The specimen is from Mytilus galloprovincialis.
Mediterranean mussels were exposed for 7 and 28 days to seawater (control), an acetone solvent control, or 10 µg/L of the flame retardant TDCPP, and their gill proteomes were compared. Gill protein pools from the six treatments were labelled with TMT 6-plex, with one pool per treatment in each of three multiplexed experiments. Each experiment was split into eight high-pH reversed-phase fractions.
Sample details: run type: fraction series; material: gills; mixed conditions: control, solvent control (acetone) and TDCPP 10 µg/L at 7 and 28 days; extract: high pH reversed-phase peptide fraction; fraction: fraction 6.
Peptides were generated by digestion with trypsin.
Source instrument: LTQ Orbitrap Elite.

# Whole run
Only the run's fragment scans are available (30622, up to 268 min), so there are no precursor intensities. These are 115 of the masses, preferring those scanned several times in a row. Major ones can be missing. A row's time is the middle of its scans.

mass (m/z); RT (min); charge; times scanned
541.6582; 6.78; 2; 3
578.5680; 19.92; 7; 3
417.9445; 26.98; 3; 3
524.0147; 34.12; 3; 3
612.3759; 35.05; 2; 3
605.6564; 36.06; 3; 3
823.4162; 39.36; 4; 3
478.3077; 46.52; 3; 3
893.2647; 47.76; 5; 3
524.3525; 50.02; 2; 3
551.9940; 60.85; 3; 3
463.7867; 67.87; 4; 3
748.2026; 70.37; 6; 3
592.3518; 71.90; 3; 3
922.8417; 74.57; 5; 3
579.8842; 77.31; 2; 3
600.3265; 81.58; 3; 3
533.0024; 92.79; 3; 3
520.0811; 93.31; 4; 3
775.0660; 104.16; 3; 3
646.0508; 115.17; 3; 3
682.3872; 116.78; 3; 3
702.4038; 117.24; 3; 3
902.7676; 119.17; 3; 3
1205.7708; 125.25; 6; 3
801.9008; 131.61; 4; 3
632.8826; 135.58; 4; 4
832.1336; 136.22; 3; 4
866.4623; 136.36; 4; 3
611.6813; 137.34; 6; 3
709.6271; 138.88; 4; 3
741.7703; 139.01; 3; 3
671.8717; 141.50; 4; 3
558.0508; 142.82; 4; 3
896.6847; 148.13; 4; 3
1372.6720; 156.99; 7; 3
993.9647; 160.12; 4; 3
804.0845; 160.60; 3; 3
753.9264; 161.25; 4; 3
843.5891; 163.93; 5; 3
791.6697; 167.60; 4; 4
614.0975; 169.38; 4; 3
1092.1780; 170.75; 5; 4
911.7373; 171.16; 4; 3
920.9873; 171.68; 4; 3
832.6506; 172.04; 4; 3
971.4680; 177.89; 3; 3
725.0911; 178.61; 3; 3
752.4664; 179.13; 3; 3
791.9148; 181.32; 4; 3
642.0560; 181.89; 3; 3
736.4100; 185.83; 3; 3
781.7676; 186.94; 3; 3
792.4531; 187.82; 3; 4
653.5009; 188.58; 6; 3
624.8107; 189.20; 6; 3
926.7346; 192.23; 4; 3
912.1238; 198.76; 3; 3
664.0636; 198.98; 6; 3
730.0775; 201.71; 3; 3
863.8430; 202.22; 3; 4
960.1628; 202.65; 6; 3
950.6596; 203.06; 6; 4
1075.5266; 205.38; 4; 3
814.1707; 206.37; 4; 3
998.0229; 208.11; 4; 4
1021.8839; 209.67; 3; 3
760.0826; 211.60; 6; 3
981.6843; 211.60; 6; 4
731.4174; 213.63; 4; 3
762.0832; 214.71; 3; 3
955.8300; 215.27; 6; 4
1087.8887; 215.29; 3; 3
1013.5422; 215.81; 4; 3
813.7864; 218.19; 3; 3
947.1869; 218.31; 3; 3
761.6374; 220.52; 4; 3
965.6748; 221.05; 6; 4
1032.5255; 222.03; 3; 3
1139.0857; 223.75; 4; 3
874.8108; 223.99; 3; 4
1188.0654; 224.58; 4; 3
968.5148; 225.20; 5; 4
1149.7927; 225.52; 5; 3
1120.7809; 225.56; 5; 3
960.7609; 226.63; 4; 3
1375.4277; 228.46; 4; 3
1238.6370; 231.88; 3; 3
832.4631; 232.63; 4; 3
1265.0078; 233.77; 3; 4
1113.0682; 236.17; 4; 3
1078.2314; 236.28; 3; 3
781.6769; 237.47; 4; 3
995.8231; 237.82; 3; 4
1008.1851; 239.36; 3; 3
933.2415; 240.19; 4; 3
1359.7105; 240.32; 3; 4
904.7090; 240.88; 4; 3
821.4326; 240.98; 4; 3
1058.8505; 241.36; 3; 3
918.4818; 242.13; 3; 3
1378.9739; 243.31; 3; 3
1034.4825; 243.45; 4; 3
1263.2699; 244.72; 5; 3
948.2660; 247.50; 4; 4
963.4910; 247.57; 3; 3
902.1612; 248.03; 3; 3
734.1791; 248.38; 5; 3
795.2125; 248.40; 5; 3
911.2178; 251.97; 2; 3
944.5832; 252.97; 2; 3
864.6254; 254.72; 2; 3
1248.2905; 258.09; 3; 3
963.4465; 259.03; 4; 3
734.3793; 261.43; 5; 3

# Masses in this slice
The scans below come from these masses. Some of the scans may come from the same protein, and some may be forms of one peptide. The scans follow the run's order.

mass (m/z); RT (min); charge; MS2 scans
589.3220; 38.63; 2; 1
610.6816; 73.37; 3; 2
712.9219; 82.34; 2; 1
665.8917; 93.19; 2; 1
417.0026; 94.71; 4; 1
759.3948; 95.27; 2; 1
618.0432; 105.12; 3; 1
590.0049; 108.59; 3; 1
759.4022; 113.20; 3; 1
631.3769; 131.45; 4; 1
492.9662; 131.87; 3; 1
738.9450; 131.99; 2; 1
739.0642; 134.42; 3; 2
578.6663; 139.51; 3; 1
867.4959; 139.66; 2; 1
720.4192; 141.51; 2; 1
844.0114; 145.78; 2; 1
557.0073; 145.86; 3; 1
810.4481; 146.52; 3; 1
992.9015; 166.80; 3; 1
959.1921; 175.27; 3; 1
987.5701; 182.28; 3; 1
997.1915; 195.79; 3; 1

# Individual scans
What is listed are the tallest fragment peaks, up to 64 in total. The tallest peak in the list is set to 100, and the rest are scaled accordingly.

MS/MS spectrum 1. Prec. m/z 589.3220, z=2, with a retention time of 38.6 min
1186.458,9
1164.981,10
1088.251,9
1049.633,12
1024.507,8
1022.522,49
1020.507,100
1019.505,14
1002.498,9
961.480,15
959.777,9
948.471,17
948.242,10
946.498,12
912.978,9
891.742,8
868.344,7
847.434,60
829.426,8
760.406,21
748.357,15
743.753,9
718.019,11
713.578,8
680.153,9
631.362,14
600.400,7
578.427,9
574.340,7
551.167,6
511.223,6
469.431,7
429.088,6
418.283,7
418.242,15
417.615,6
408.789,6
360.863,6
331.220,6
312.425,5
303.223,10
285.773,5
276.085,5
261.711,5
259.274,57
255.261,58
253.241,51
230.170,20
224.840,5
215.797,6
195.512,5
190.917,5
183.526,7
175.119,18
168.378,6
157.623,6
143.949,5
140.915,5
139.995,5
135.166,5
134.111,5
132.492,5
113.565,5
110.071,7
Suggested sequence: (+229.16)-TVSGGESVGR
ID confidence: almost certain
Protein: Heat shock protein 90 (hsp90-2, C0Z203)
Assignments: 175.119: y1, 230.170: cleaved tag, 303.223: a1, 331.220: b1, 418.242: y4, 574.340: b4, 631.362: b5, 748.357: y8, 760.406: b6, 829.426: b7-H2O, 847.434: b7, 946.498: b8

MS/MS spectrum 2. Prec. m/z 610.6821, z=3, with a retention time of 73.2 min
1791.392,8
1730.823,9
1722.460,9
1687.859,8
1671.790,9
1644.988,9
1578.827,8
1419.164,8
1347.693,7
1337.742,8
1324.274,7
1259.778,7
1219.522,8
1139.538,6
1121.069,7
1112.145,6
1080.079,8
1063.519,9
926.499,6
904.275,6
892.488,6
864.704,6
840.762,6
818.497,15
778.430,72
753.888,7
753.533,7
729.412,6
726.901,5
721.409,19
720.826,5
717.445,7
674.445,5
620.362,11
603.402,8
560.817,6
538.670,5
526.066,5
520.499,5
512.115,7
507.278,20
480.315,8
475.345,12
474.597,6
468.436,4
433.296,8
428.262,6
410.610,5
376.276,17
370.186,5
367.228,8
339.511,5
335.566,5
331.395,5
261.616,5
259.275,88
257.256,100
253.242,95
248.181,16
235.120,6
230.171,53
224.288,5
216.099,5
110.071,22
Suggested sequence: (+229.16)-NYLTGPHTNQVK(+229.16)
ID confidence: almost certain
Protein: Myosin XV (MGAL_10B027698, A0A8B6FW72)
Assignments: 110.071: imm(H), 230.171: cleaved tag, 376.276: y1, 475.345: y2, 507.278: b2, 603.402: y3, 620.362: b3, 717.445: y4, 721.409: b4, 778.430: b5, 818.497: y5

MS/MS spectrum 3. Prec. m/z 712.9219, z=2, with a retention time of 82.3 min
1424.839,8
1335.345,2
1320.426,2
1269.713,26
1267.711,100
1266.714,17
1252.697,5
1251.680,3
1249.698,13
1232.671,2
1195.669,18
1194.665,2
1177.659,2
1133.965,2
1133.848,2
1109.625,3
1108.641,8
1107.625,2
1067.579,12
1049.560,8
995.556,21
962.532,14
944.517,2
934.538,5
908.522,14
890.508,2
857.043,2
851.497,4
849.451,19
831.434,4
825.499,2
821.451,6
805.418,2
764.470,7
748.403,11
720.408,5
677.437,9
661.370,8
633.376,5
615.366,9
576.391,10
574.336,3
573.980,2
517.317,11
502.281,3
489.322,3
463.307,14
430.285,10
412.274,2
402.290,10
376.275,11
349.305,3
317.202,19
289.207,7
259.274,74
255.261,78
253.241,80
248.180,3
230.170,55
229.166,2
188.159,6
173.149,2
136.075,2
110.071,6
Suggested sequence: (+229.16)-SLSGSSTLSK(+229.16)
ID confidence: almost certain
Protein: VWFA domain-containing protein (MGAL_10B022924, A0A8B6HIP6)
Assignments: 230.170: cleaved tag, 289.207: a1, 317.202: b1, 376.275: y1, 402.290: a2, 412.274: b2-H2O, 430.285: b2, 463.307: y2, 489.322: a3, 517.317: b3, 574.336: b4, 576.391: y3, 633.376: a5, 661.370: b5, 677.437: y4, 720.408: a6, 748.403: b6, 764.470: y5, 821.451: a7, 831.434: b7-H2O, 849.451: b7, 851.497: y6, 890.508: y7-H2O, 908.522: y7, 934.538: a8, 944.517: b8-H2O, 962.532: b8, 995.556: y8, 1049.560: b9, 1108.641: y9, 1424.839: precursor

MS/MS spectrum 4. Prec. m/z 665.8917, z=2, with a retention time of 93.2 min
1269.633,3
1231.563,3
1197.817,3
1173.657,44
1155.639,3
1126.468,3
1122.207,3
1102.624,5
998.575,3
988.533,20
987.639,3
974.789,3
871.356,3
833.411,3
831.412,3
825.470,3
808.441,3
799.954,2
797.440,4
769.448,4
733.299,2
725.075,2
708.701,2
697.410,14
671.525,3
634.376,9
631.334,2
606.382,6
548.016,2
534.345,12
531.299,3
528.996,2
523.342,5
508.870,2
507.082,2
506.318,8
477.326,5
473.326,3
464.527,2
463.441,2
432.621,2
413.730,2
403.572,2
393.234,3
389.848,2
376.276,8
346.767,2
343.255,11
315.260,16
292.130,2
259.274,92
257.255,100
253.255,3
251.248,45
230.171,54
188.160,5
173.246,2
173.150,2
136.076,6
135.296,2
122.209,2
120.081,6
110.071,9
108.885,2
Suggested sequence: (+229.16)-IYQYGTK(+229.16)
ID confidence: almost certain
Protein: C-src tyrosine kinase (MGAL_10B008451, A0A8B6ELE9)
Assignments: 136.076: imm(Y), 230.171: cleaved tag, 315.260: a1, 343.255: b1, 376.276: y1, 477.326: y2, 506.318: b2, 534.345: y3, 606.382: a3, 634.376: b3, 697.410: y4, 769.448: a4, 797.440: b4, 808.441: y5-NH3, 825.470: y5, 988.533: y6

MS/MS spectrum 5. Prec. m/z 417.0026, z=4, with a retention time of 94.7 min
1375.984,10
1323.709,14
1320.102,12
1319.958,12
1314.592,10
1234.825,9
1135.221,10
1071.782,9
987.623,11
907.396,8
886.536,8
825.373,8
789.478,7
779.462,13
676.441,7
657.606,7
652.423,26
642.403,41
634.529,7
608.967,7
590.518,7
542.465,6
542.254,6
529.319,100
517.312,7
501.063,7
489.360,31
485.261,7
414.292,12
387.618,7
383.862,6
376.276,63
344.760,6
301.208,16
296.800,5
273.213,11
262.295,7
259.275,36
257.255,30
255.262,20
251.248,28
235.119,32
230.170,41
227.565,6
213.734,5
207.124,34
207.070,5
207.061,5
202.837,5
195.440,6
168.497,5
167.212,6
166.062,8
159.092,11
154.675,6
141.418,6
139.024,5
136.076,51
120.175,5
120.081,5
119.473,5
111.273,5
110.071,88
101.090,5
Suggested sequence: (+229.16)-AIDLHPHYLK(+229.16)
ID confidence: almost certain
Protein: Tetratricopeptide repeat protein 1 (MGAL_10B065213, A0A8B6CXF5)
Assignments: 110.071: imm(H), 136.076: imm(Y), 207.124: internal-HP-CO, 230.170: cleaved tag, 235.119: internal-HP, 273.213: a1, 301.208: b1, 376.276: y1, 414.292: b2, 485.261: internal-LHPH, 489.360: y2, 529.319: b3, 642.403: b4, 652.423: y3, 779.462: b5, 789.478: y4, 886.536: y5

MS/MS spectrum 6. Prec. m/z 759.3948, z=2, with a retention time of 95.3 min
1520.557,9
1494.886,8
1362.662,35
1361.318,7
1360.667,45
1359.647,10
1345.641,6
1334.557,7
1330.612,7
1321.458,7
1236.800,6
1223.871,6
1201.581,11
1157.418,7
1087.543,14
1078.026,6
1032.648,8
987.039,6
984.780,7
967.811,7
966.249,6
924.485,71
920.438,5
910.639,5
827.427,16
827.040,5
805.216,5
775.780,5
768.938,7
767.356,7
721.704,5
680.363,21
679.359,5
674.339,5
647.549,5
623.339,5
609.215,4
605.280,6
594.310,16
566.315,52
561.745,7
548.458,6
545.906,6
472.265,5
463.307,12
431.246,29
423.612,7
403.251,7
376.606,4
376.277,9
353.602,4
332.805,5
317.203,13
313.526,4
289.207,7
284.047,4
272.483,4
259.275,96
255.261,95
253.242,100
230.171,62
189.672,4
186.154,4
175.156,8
Suggested sequence: (+229.16)-SNYPFGC(+57.02)SK(+229.16)
ID confidence: almost certain
Protein: VWFA domain-containing protein (MGAL_10B022924, A0A8B6HIP6)
Assignments: 230.171: cleaved tag, 289.207: a1, 317.203: b1, 376.277: y1, 403.251: a2, 431.246: b2, 463.307: y2, 566.315: a3, 594.310: b3, 623.339: y3, 674.339: b4-NH3, 680.363: y4, 827.427: y5, 924.485: y6, 1087.543: y7, 1201.581: y8

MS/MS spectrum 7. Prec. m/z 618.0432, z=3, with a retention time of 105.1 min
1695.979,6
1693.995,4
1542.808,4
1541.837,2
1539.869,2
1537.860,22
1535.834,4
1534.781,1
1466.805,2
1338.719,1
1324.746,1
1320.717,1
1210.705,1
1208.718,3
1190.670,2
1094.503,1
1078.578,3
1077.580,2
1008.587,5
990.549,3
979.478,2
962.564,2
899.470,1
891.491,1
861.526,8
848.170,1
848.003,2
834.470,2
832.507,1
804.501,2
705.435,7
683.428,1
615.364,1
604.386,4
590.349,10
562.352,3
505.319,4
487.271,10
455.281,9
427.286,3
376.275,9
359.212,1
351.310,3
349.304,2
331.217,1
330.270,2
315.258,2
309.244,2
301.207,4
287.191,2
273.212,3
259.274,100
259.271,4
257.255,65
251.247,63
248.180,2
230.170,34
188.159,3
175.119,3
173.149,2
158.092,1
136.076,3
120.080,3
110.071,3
Suggested sequence: (+229.16)-AADK(+229.16)FGVTVEK(+229.16)
ID confidence: highly likely
Protein: valine--tRNA ligase (MGAL_10B045421, A0A8B6H0F3)
Assignments: 120.080: imm(F), 230.170: cleaved tag, 273.212: a1, 301.207: b1, 376.275: y1, 487.271: b3, 505.319: y2, 604.386: y3, 683.428: y8++, 705.435: y4, 804.501: y5, 861.526: y6, 1008.587: y7

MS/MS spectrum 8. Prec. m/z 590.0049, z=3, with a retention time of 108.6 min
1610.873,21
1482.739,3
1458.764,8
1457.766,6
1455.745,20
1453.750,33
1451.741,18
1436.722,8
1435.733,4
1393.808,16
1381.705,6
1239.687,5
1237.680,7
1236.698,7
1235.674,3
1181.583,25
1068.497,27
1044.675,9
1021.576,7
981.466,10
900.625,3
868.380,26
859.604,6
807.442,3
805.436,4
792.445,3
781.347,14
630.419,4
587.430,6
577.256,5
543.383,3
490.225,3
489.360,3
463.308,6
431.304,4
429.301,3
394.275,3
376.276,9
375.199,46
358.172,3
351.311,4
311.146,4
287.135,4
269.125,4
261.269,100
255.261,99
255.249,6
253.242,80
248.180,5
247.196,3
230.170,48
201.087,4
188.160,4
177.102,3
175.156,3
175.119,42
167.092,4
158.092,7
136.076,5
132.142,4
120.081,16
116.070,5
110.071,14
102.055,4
Suggested sequence: (+229.16)-K(+229.16)ISLSGFSDAER
ID confidence: almost certain
Protein: SAP domain-containing ribonucleoprotein (MGAL_10B071149, A0A8B6HJ30)
Assignments: 102.055: imm(E), 120.081: imm(F), 158.092: y1-NH3, 175.119: y1, 230.170: cleaved tag, 287.135: y2-NH3, 358.172: y3-NH3, 375.199: y3, 394.275: b3++, 490.225: y4, 577.256: y5, 587.430: b1, 781.347: y7, 868.380: y8, 900.625: b4, 981.466: y9, 1044.675: b6, 1068.497: y10, 1181.583: y11, 1393.808: b9

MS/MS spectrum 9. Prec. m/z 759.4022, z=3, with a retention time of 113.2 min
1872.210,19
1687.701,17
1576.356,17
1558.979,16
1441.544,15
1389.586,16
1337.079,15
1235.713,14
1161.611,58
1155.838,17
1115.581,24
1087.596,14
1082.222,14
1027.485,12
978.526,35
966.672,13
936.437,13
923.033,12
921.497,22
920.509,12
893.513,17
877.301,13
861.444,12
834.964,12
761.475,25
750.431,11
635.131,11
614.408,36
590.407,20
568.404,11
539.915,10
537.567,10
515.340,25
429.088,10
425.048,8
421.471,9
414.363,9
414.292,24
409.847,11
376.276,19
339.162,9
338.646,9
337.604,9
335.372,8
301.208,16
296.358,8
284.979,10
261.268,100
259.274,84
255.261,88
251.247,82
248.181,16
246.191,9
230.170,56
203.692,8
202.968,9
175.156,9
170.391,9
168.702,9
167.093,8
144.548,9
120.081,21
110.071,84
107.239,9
Suggested sequence: (+229.16)-AITVFC(+57.02)GHPADQC(+57.02)TIK(+229.16)
ID confidence: almost certain
Protein: Niemann-Pick C1 protein (MGAL_10B056956, A0A8B6FCZ5)
Assignments: 110.071: imm(H), 120.081: imm(F), 230.170: cleaved tag, 301.208: b1, 376.276: y1, 414.292: b2, 515.340: b3, 590.407: y3, 614.408: b4, 750.431: y4, 761.475: b5, 893.513: a6, 921.497: b6, 978.526: b7, 1087.596: a8, 1115.581: b8, 1161.611: y8

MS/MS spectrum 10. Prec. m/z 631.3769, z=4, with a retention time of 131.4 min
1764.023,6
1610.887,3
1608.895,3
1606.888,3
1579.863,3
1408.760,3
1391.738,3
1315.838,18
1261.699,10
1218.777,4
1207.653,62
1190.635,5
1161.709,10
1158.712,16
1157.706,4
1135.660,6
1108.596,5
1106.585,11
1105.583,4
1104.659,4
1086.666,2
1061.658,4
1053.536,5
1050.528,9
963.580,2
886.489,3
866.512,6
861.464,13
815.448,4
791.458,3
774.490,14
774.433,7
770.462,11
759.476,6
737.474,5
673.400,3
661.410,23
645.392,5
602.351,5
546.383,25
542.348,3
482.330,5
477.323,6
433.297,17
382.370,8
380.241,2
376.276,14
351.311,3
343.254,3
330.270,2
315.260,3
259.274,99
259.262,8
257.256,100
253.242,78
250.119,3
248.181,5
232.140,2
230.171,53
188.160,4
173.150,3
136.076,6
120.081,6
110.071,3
Suggested sequence: (+229.16)-IRYESLTDPSK(+229.16)LDLGK(+229.16)
ID confidence: almost certain
Protein: Heat shock protein 90 (hsp90-2, C0Z203)
Assignments: 136.076: imm(Y), 230.171: cleaved tag, 315.260: a1, 343.254: b1, 376.276: y1, 433.297: y2, 482.330: b2-NH3, 542.348: internal-PSK(+229.16), 546.383: y3, 645.392: b3-NH3, 661.410: y4, 770.462: internal-PSK(+229.16)LD, 774.433: b4-NH3, 774.490: y5, 791.458: b4, 861.464: b5-NH3, 866.512: y12++, 1190.635: b8-NH3, 1207.653: b8, 1218.777: y7, 1315.838: y8, 1391.738: b10

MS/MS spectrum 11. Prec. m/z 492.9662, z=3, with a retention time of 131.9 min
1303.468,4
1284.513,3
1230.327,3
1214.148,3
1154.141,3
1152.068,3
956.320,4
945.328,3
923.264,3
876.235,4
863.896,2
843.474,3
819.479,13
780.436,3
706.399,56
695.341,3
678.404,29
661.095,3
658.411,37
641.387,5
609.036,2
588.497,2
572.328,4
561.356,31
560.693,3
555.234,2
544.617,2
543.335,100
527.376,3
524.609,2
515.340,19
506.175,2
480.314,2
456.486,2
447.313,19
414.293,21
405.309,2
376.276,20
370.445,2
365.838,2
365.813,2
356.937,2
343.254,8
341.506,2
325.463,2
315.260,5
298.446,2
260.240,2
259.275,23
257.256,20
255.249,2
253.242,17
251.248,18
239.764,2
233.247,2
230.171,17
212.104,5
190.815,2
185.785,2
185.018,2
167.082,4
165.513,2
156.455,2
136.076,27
Suggested sequence: (+229.16)-LAEYLPNAK(+229.16)
ID confidence: almost certain
Protein: Methyltransferase domain-containing protein (MGAL_10B077778, A0A8B6DHM6)
Assignments: 136.076: imm(Y), 212.104: internal-PN, 230.171: cleaved tag, 315.260: a1, 343.254: b1, 376.276: y1, 414.293: b2, 447.313: y2, 515.340: a3, 543.335: b3, 561.356: y3, 641.387: y4-NH3, 658.411: y4, 678.404: a4, 706.399: b4, 819.479: b5

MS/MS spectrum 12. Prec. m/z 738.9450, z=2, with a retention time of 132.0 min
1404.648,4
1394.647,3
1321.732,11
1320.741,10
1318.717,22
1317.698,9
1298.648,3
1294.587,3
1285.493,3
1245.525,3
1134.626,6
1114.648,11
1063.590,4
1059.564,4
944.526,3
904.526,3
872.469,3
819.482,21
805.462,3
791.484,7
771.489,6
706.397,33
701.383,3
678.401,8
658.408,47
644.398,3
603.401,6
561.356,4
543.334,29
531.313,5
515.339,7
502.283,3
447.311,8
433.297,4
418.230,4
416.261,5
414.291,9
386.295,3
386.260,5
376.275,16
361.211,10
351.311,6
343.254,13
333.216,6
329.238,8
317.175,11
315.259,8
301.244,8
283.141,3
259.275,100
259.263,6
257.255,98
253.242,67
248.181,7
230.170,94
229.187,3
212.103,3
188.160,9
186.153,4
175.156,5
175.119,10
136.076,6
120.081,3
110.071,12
Same neutral mass as scan 11, in a different charge state and at about the same time. The peaks in common include scan 11's b2, b3, b4, b5, y1, y2, y3 and y4.
Suggested sequence: (+229.16)-LAEYLPNAK(+229.16)
ID confidence: almost certain
Protein: Methyltransferase domain-containing protein (MGAL_10B077778, A0A8B6DHM6)
Assignments: 136.076: imm(Y), 230.170: cleaved tag, 283.141: internal-PNA, 315.259: a1, 343.254: b1, 376.275: y1, 386.295: a2, 414.291: b2, 447.311: y2, 515.339: a3, 543.334: b3, 561.356: y3, 658.408: y4, 678.401: a4, 706.397: b4, 771.489: y5, 791.484: a5, 819.482: b5, 1063.590: y7, 1134.626: y8

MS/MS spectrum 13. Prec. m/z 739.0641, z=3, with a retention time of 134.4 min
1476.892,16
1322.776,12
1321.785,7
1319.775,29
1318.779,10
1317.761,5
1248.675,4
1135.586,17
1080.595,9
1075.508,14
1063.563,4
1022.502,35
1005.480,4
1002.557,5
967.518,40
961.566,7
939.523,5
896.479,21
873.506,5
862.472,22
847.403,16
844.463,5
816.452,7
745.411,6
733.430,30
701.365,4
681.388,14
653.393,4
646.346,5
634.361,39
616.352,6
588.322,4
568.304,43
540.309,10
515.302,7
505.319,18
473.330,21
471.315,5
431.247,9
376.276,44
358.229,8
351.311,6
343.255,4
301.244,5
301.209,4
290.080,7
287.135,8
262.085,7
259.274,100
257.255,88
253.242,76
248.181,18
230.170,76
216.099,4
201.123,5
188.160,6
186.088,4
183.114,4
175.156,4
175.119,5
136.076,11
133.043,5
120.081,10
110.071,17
Suggested sequence: (+229.16)-NSHLTNALLC(+57.02)EVEEK(+229.16)
ID confidence: almost certain
Protein: Eukaryotic translation initiation factor 3 subunit H (MGAL_10B032148, A0A8B6CXE3)
Assignments: 110.071: imm(H), 133.043: imm(C(cam)), 230.170: cleaved tag, 287.135: internal-TNA, 376.276: y1, 431.247: b2, 505.319: y2, 540.309: a3, 568.304: b3, 616.352: y3-H2O, 634.361: y3, 653.393: a4, 681.388: b4, 733.430: y4, 844.463: y5-H2O, 862.472: y5, 896.479: b6, 939.523: a7, 967.518: b7, 1005.480: y6-NH3, 1022.502: y6, 1080.595: b8, 1135.586: y7, 1248.675: y8

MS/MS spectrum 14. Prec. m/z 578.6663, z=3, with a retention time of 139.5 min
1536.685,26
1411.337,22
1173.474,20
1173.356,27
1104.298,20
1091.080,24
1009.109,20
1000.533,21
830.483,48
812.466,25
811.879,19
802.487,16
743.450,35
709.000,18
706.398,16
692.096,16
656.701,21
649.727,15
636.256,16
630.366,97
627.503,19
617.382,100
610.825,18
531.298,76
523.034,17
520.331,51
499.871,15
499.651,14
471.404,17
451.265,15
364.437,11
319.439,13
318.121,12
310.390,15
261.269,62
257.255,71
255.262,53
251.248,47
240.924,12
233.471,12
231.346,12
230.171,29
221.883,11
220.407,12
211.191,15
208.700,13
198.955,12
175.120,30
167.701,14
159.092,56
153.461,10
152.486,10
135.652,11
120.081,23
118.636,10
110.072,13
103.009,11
Suggested sequence: (+229.16)-ATEVLSWTPGSK(+229.16)
ID confidence: almost certain
Protein: VWFA domain-containing protein (MGAL_10B022924, A0A8B6HIP6)
Assignments: 159.092: imm(W), 230.171: cleaved tag, 520.331: y3, 531.298: b3, 617.382: y4, 630.366: b4, 743.450: b5, 802.487: a6, 812.466: b6-H2O, 830.483: b6

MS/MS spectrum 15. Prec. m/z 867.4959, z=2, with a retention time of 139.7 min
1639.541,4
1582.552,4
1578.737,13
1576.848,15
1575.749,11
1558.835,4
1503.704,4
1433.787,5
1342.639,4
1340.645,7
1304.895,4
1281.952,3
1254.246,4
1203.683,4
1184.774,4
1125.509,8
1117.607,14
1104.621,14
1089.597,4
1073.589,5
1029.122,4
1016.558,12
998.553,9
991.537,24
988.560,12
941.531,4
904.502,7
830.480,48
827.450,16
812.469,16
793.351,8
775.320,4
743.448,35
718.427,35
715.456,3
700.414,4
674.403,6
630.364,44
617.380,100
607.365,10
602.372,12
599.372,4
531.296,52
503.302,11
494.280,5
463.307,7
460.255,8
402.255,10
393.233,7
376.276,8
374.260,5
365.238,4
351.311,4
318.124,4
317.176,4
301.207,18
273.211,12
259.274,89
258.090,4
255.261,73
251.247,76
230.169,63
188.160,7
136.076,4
Same neutral mass as scan 14, at another charge and at about the same time. Recurring here: scan 14's b3, b4, b5, b6 and y4.
Suggested sequence: (+229.16)-ATEVLSWTPGSK(+229.16)
ID confidence: almost certain
Protein: VWFA domain-containing protein (MGAL_10B022924, A0A8B6HIP6)
Assignments: 230.169: cleaved tag, 273.211: a1, 301.207: b1, 374.260: a2, 376.276: y1, 402.255: b2, 463.307: y2, 503.302: a3, 531.296: b3, 599.372: y4-H2O, 602.372: a4, 617.380: y4, 630.364: b4, 700.414: y5-H2O, 715.456: a5, 718.427: y5, 743.448: b5, 812.469: b6-H2O, 830.480: b6, 904.502: y6, 988.560: a7, 991.537: y7, 998.553: b7-H2O, 1016.558: b7, 1104.621: y8, 1117.607: b8, 1203.683: y9, 1433.787: y11

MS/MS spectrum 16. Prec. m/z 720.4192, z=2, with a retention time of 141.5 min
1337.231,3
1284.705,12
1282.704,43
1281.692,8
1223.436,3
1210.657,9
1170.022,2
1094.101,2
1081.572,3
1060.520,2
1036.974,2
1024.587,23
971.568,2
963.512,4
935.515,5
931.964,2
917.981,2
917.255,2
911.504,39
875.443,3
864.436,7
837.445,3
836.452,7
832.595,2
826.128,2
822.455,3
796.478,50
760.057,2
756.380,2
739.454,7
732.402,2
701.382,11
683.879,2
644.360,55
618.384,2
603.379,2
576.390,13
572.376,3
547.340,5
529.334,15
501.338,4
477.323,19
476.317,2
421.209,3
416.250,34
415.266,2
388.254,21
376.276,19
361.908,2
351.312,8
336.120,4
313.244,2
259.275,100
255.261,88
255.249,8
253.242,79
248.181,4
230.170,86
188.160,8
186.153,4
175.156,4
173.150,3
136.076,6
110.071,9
Suggested sequence: (+229.16)-WLN(+0.98)GYVTK(+229.16)
ID confidence: almost certain
Protein: VWFA domain-containing protein (MGAL_10B022924, A0A8B6HIP6)
Assignments: 136.076: imm(Y), 230.170: cleaved tag, 336.120: internal-N(+0.98)GY, 376.276: y1, 388.254: a1, 416.250: b1, 421.209: internal-GYVT, 477.323: y2, 501.338: a2, 529.334: b2, 576.390: y3, 644.360: b3, 701.382: b4, 739.454: y4, 796.478: y5, 911.504: y6, 935.515: a6, 963.512: b6, 1024.587: y7

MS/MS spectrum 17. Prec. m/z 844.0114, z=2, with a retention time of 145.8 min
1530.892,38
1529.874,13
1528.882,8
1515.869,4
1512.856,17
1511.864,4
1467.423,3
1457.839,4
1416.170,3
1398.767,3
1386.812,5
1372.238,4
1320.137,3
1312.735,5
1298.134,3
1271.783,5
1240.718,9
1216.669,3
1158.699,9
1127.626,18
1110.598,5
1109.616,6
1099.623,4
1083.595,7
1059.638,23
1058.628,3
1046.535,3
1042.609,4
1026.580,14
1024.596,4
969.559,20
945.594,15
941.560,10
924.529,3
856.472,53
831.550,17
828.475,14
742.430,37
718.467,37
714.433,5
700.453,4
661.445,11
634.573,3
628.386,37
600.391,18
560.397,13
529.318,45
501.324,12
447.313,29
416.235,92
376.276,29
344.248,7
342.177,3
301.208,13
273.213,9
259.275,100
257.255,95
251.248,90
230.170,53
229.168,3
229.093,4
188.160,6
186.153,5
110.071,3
Suggested sequence: (+229.16)-ADLVNNLGTIAK(+229.16)
ID confidence: almost certain
Protein: Heat shock protein 90 (hsp90-2, C0Z203)
Assignments: 229.093: internal-NN, 230.170: cleaved tag, 273.213: a1, 301.208: b1, 342.177: internal-NNL, 376.276: y1, 416.235: b2, 447.313: y2, 501.324: a3, 529.318: b3, 560.397: y3, 600.391: a4, 628.386: b4, 661.445: y4, 700.453: y5-H2O, 714.433: a5, 718.467: y5, 742.430: b5, 828.475: a6, 831.550: y6, 856.472: b6, 941.560: a7, 945.594: y7, 969.559: b7, 1026.580: b8, 1042.609: y8-NH3, 1059.638: y8, 1109.616: b9-H2O, 1110.598: b9-NH3, 1127.626: b9, 1158.699: y9, 1240.718: b10, 1271.783: y10, 1386.812: y11

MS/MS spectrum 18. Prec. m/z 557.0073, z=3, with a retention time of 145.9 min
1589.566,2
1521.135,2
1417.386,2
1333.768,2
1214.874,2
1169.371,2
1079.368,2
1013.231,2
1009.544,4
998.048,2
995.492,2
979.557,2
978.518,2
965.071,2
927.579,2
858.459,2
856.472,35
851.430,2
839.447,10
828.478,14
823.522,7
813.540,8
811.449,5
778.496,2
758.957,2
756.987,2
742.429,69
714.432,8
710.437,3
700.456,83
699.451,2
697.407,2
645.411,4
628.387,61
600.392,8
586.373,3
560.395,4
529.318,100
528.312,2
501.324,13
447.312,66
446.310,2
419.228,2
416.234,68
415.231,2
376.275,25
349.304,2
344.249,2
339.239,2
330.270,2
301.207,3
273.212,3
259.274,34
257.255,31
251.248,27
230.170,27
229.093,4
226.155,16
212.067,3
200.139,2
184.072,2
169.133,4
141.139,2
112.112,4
Compared with scan 17, the neutral mass is about 18.01 Da lighter. Recurring here: that scan's b2, b3, b4, b5, b6, y1, y2 and y3. Shifted by that mass: scan 17's y5 to 700.456, y6 to 813.540, y7 to 927.579.
Suggested sequence: (+229.16)-ADLVNNLGT(-18.01)IAK(+229.16)
ID confidence: highly likely
Protein: Heat shock protein 90 (hsp90-2, C0Z203)
Assignments: 229.093: internal-NN, 230.170: cleaved tag, 273.212: a1, 301.207: b1, 376.275: y1, 416.234: b2, 447.312: y2, 501.324: a3, 529.318: b3, 560.395: y3, 600.392: a4, 628.387: b4, 700.456: y5, 714.432: a5, 742.429: b5, 813.540: y6, 828.478: a6, 839.447: b6-NH3, 856.472: b6, 927.579: y7, 1009.544: b8-NH3

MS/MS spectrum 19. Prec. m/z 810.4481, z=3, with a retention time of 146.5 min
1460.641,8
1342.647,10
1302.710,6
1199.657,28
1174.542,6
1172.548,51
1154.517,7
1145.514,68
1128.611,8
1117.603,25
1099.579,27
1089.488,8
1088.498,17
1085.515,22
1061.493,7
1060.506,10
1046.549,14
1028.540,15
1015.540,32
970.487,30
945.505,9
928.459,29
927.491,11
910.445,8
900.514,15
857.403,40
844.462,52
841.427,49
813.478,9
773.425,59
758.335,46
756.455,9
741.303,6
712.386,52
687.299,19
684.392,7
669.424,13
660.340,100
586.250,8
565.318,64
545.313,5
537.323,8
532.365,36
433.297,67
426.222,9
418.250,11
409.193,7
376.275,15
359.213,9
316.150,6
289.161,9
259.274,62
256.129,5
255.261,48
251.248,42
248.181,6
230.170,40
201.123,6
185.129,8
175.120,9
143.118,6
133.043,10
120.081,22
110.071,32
Suggested sequence: (+229.16)-EVSDIATTAIALDSGSHVGK(+229.16)
ID confidence: almost certain
Protein: a variant or close relative of VWFA domain-containing protein (MGAL_10B022924, A0A8B6HIP6)
Assignments: 110.071: imm(H), 230.170: cleaved tag, 316.150: internal-SDI, 359.213: b1, 376.275: y1, 433.297: y2, 532.365: y3, 545.313: b3, 660.340: b4, 669.424: y4, 756.455: y5, 773.425: b5, 813.478: y6, 844.462: b6, 900.514: y7, 927.491: b7-H2O, 945.505: b7, 1015.540: y8, 1028.540: b8-H2O, 1046.549: b8, 1099.579: b9-H2O, 1117.603: b9, 1128.611: y9, 1199.657: y10

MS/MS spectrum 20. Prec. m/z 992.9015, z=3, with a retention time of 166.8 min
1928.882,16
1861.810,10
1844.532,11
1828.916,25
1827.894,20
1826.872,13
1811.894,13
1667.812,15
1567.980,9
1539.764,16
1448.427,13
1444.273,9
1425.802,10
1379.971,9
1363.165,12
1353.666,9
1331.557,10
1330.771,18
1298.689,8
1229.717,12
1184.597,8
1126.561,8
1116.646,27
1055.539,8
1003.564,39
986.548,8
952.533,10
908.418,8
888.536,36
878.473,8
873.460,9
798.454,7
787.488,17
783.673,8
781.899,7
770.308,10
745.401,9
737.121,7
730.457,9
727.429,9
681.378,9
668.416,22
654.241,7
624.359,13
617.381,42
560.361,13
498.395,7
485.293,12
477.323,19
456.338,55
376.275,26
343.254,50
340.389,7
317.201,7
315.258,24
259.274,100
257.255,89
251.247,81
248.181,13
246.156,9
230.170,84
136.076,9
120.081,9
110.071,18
Suggested sequence: (+229.16)-IIPDK(+229.16)DNNTLTIIDTGIGM(+15.99)TK(+229.16)
ID confidence: highly likely
Protein: Heat shock protein 90 (hsp90-2, C0Z203)
Assignments: 230.170: cleaved tag, 315.258: a1, 343.254: b1, 376.275: y1, 456.338: b2, 477.323: y2, 560.361: y3-CH4SO, 617.381: y4-CH4SO, 624.359: y3, 668.416: b4, 681.378: y4, 787.488: y6-CH4SO, 888.536: y7-CH4SO, 952.533: y7, 1003.564: y8-CH4SO, 1116.646: y9-CH4SO, 1330.771: y11-CH4SO

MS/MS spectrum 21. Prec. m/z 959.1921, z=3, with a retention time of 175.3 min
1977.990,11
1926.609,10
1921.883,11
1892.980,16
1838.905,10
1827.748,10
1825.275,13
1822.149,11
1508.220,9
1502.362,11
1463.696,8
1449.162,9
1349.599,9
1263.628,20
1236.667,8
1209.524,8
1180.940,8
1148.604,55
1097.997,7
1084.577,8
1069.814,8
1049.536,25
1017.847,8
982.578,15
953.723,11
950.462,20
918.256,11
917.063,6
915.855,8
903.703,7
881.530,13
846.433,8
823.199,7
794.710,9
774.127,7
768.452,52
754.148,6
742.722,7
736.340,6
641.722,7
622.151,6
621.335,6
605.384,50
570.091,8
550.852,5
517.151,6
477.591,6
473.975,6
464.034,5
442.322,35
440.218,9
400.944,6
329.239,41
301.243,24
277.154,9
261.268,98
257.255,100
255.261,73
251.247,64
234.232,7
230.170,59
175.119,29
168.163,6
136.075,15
Suggested sequence: (+229.16)-VIYYITGESK(+229.16)DVVQNSAFVER
ID confidence: almost certain
Protein: Heat shock protein 90 (hsp90-2, C0Z203)
Assignments: 136.075: imm(Y), 175.119: y1, 230.170: cleaved tag, 301.243: a1, 329.239: b1, 440.218: internal-IYY, 442.322: b2, 605.384: b3, 621.335: y5, 768.452: b4, 881.530: b5, 950.462: y8, 982.578: b6, 1049.536: y9, 1148.604: y10, 1263.628: y11, 1977.990: y16-NH3

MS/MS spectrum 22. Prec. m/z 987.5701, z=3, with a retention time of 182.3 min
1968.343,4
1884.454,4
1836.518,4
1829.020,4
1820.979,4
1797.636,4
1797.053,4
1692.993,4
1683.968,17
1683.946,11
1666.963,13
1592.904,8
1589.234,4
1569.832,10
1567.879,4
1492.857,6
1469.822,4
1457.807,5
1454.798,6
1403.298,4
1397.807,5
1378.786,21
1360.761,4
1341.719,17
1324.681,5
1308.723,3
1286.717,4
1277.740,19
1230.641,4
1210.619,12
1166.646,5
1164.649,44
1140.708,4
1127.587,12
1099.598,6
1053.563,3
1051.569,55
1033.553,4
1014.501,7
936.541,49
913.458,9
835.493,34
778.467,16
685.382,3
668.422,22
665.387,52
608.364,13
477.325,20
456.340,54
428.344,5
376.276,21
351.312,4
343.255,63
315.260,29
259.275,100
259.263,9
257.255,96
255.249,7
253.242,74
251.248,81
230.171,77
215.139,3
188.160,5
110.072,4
Against scan 20, this peptide measures about 15.99 Da lighter. The peaks in common include that scan's b1, b2, b4, y1 and y2. Moved by the same mass: scan 20's y3 to 608.364, y4 to 665.387, y7 to 936.541.
Suggested sequence: (+229.16)-IIPDK(+229.16)DNNTLTIIDTGIGMTK(+229.16)
ID confidence: almost certain
Protein: Heat shock protein 90 (hsp90-2, C0Z203)
Assignments: 215.139: internal-TL, 230.171: cleaved tag, 315.260: a1, 343.255: b1, 376.276: y1, 428.344: a2, 456.340: b2, 477.325: y2, 608.364: y3, 665.387: y4, 668.422: b4, 778.467: y5, 835.493: y6, 913.458: internal-PDK(+229.16)DNN, 936.541: y7, 1033.553: y8-H2O, 1051.569: y8, 1140.708: b6, 1164.649: y9, 1277.740: y10, 1360.761: y11-H2O, 1378.786: y11, 1592.904: y13, 1666.963: b11-NH3, 1683.968: b11, 1797.053: b12

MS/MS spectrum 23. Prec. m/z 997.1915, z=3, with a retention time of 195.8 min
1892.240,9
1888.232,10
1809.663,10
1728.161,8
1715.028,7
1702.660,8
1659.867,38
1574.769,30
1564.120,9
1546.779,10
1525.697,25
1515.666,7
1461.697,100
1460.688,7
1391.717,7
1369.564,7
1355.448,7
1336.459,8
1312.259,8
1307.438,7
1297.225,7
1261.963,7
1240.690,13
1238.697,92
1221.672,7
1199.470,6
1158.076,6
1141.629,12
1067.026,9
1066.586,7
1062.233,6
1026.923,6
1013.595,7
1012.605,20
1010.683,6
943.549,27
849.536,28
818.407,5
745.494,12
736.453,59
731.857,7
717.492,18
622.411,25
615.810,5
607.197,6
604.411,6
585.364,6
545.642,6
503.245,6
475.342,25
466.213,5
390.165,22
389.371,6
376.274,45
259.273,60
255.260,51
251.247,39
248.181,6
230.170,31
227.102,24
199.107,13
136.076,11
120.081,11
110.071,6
Suggested sequence: (+229.16)-RVFIM(+15.99)DNC(+57.02)EDLIPEYLNFVK(+229.16)
ID confidence: almost certain
Protein: Heat shock protein 90 (hsp90-2, C0Z203)
Assignments: 120.081: imm(F), 136.076: imm(Y), 230.170: cleaved tag, 376.274: y1, 390.165: internal-PEY, 475.342: y2, 503.245: internal-IPEY, 604.411: a3, 622.411: y3, 717.492: a4, 736.453: y4, 745.494: b4, 849.536: y5, 943.549: b6-CH4SO, 1012.605: y6, 1221.672: y8-NH3, 1238.697: y8, 1461.697: b10-CH4SO, 1525.697: b10

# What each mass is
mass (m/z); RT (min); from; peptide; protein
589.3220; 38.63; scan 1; (+229.16)-TVSGGESVGR; hsp90-2
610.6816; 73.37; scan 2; (+229.16)-NYLTGPHTNQVK(+229.16); Myosin XV (A0A8B6FW72)
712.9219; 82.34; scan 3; (+229.16)-SLSGSSTLSK(+229.16); VWFA domain-containing protein (A0A8B6HIP6)
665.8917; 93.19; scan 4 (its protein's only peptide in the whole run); (+229.16)-IYQYGTK(+229.16); C-src tyrosine kinase (A0A8B6ELE9) (rests on one peptide)
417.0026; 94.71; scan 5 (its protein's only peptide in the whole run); (+229.16)-AIDLHPHYLK(+229.16); Tetratricopeptide repeat protein 1 (A0A8B6CXF5) (rests on one peptide)
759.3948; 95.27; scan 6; (+229.16)-SNYPFGC(+57.02)SK(+229.16); VWFA domain-containing protein (A0A8B6HIP6)
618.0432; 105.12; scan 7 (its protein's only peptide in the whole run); (+229.16)-AADK(+229.16)FGVTVEK(+229.16); valine--tRNA ligase (A0A8B6H0F3) (rests on one peptide)
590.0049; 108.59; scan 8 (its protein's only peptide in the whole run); (+229.16)-K(+229.16)ISLSGFSDAER; SAP domain-containing ribonucleoprotein (A0A8B6HJ30) (rests on one peptide)
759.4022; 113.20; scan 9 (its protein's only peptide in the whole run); (+229.16)-AITVFC(+57.02)GHPADQC(+57.02)TIK(+229.16); Niemann-Pick C1 protein (A0A8B6FCZ5) (rests on one peptide)
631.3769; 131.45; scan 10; (+229.16)-IRYESLTDPSK(+229.16)LDLGK(+229.16); hsp90-2
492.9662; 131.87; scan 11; (+229.16)-LAEYLPNAK(+229.16); Methyltransferase domain-containing protein (A0A8B6DHM6)
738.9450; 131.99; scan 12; (+229.16)-LAEYLPNAK(+229.16); Methyltransferase domain-containing protein (A0A8B6DHM6)
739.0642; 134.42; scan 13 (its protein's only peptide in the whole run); (+229.16)-NSHLTNALLC(+57.02)EVEEK(+229.16); Eukaryotic translation initiation factor 3 subunit H (A0A8B6CXE3) (rests on one peptide)
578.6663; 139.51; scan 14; (+229.16)-ATEVLSWTPGSK(+229.16); VWFA domain-containing protein (A0A8B6HIP6)
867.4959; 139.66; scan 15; (+229.16)-ATEVLSWTPGSK(+229.16); VWFA domain-containing protein (A0A8B6HIP6)
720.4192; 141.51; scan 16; (+229.16)-WLN(+0.98)GYVTK(+229.16); VWFA domain-containing protein (A0A8B6HIP6)
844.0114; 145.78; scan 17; (+229.16)-ADLVNNLGTIAK(+229.16); hsp90-2
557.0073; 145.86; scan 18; (+229.16)-ADLVNNLGT(-18.01)IAK(+229.16); hsp90-2
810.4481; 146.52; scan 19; (+229.16)-EVSDIATTAIALDSGSHVGK(+229.16); a variant or close relative of VWFA domain-containing protein (A0A8B6HIP6)
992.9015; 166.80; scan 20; (+229.16)-IIPDK(+229.16)DNNTLTIIDTGIGM(+15.99)TK(+229.16); hsp90-2
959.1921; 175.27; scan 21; (+229.16)-VIYYITGESK(+229.16)DVVQNSAFVER; hsp90-2
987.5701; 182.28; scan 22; (+229.16)-IIPDK(+229.16)DNNTLTIIDTGIGMTK(+229.16); hsp90-2
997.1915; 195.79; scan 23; (+229.16)-RVFIM(+15.99)DNC(+57.02)EDLIPEYLNFVK(+229.16); hsp90-2

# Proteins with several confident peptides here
- Scans 1, 10, 17, 18, 20, 21, 22 and 23: 6 peptides of Heat shock protein 90 (hsp90-2, C0Z203). These scans cover residues 55-70, 76-108, 170-179, 359-378 and 482-502 of its 722 residues.
- Scans 3, 6, 14, 15, 16 and 19: 5 peptides of VWFA domain-containing protein (MGAL_10B022924, A0A8B6HIP6) or of its close relatives.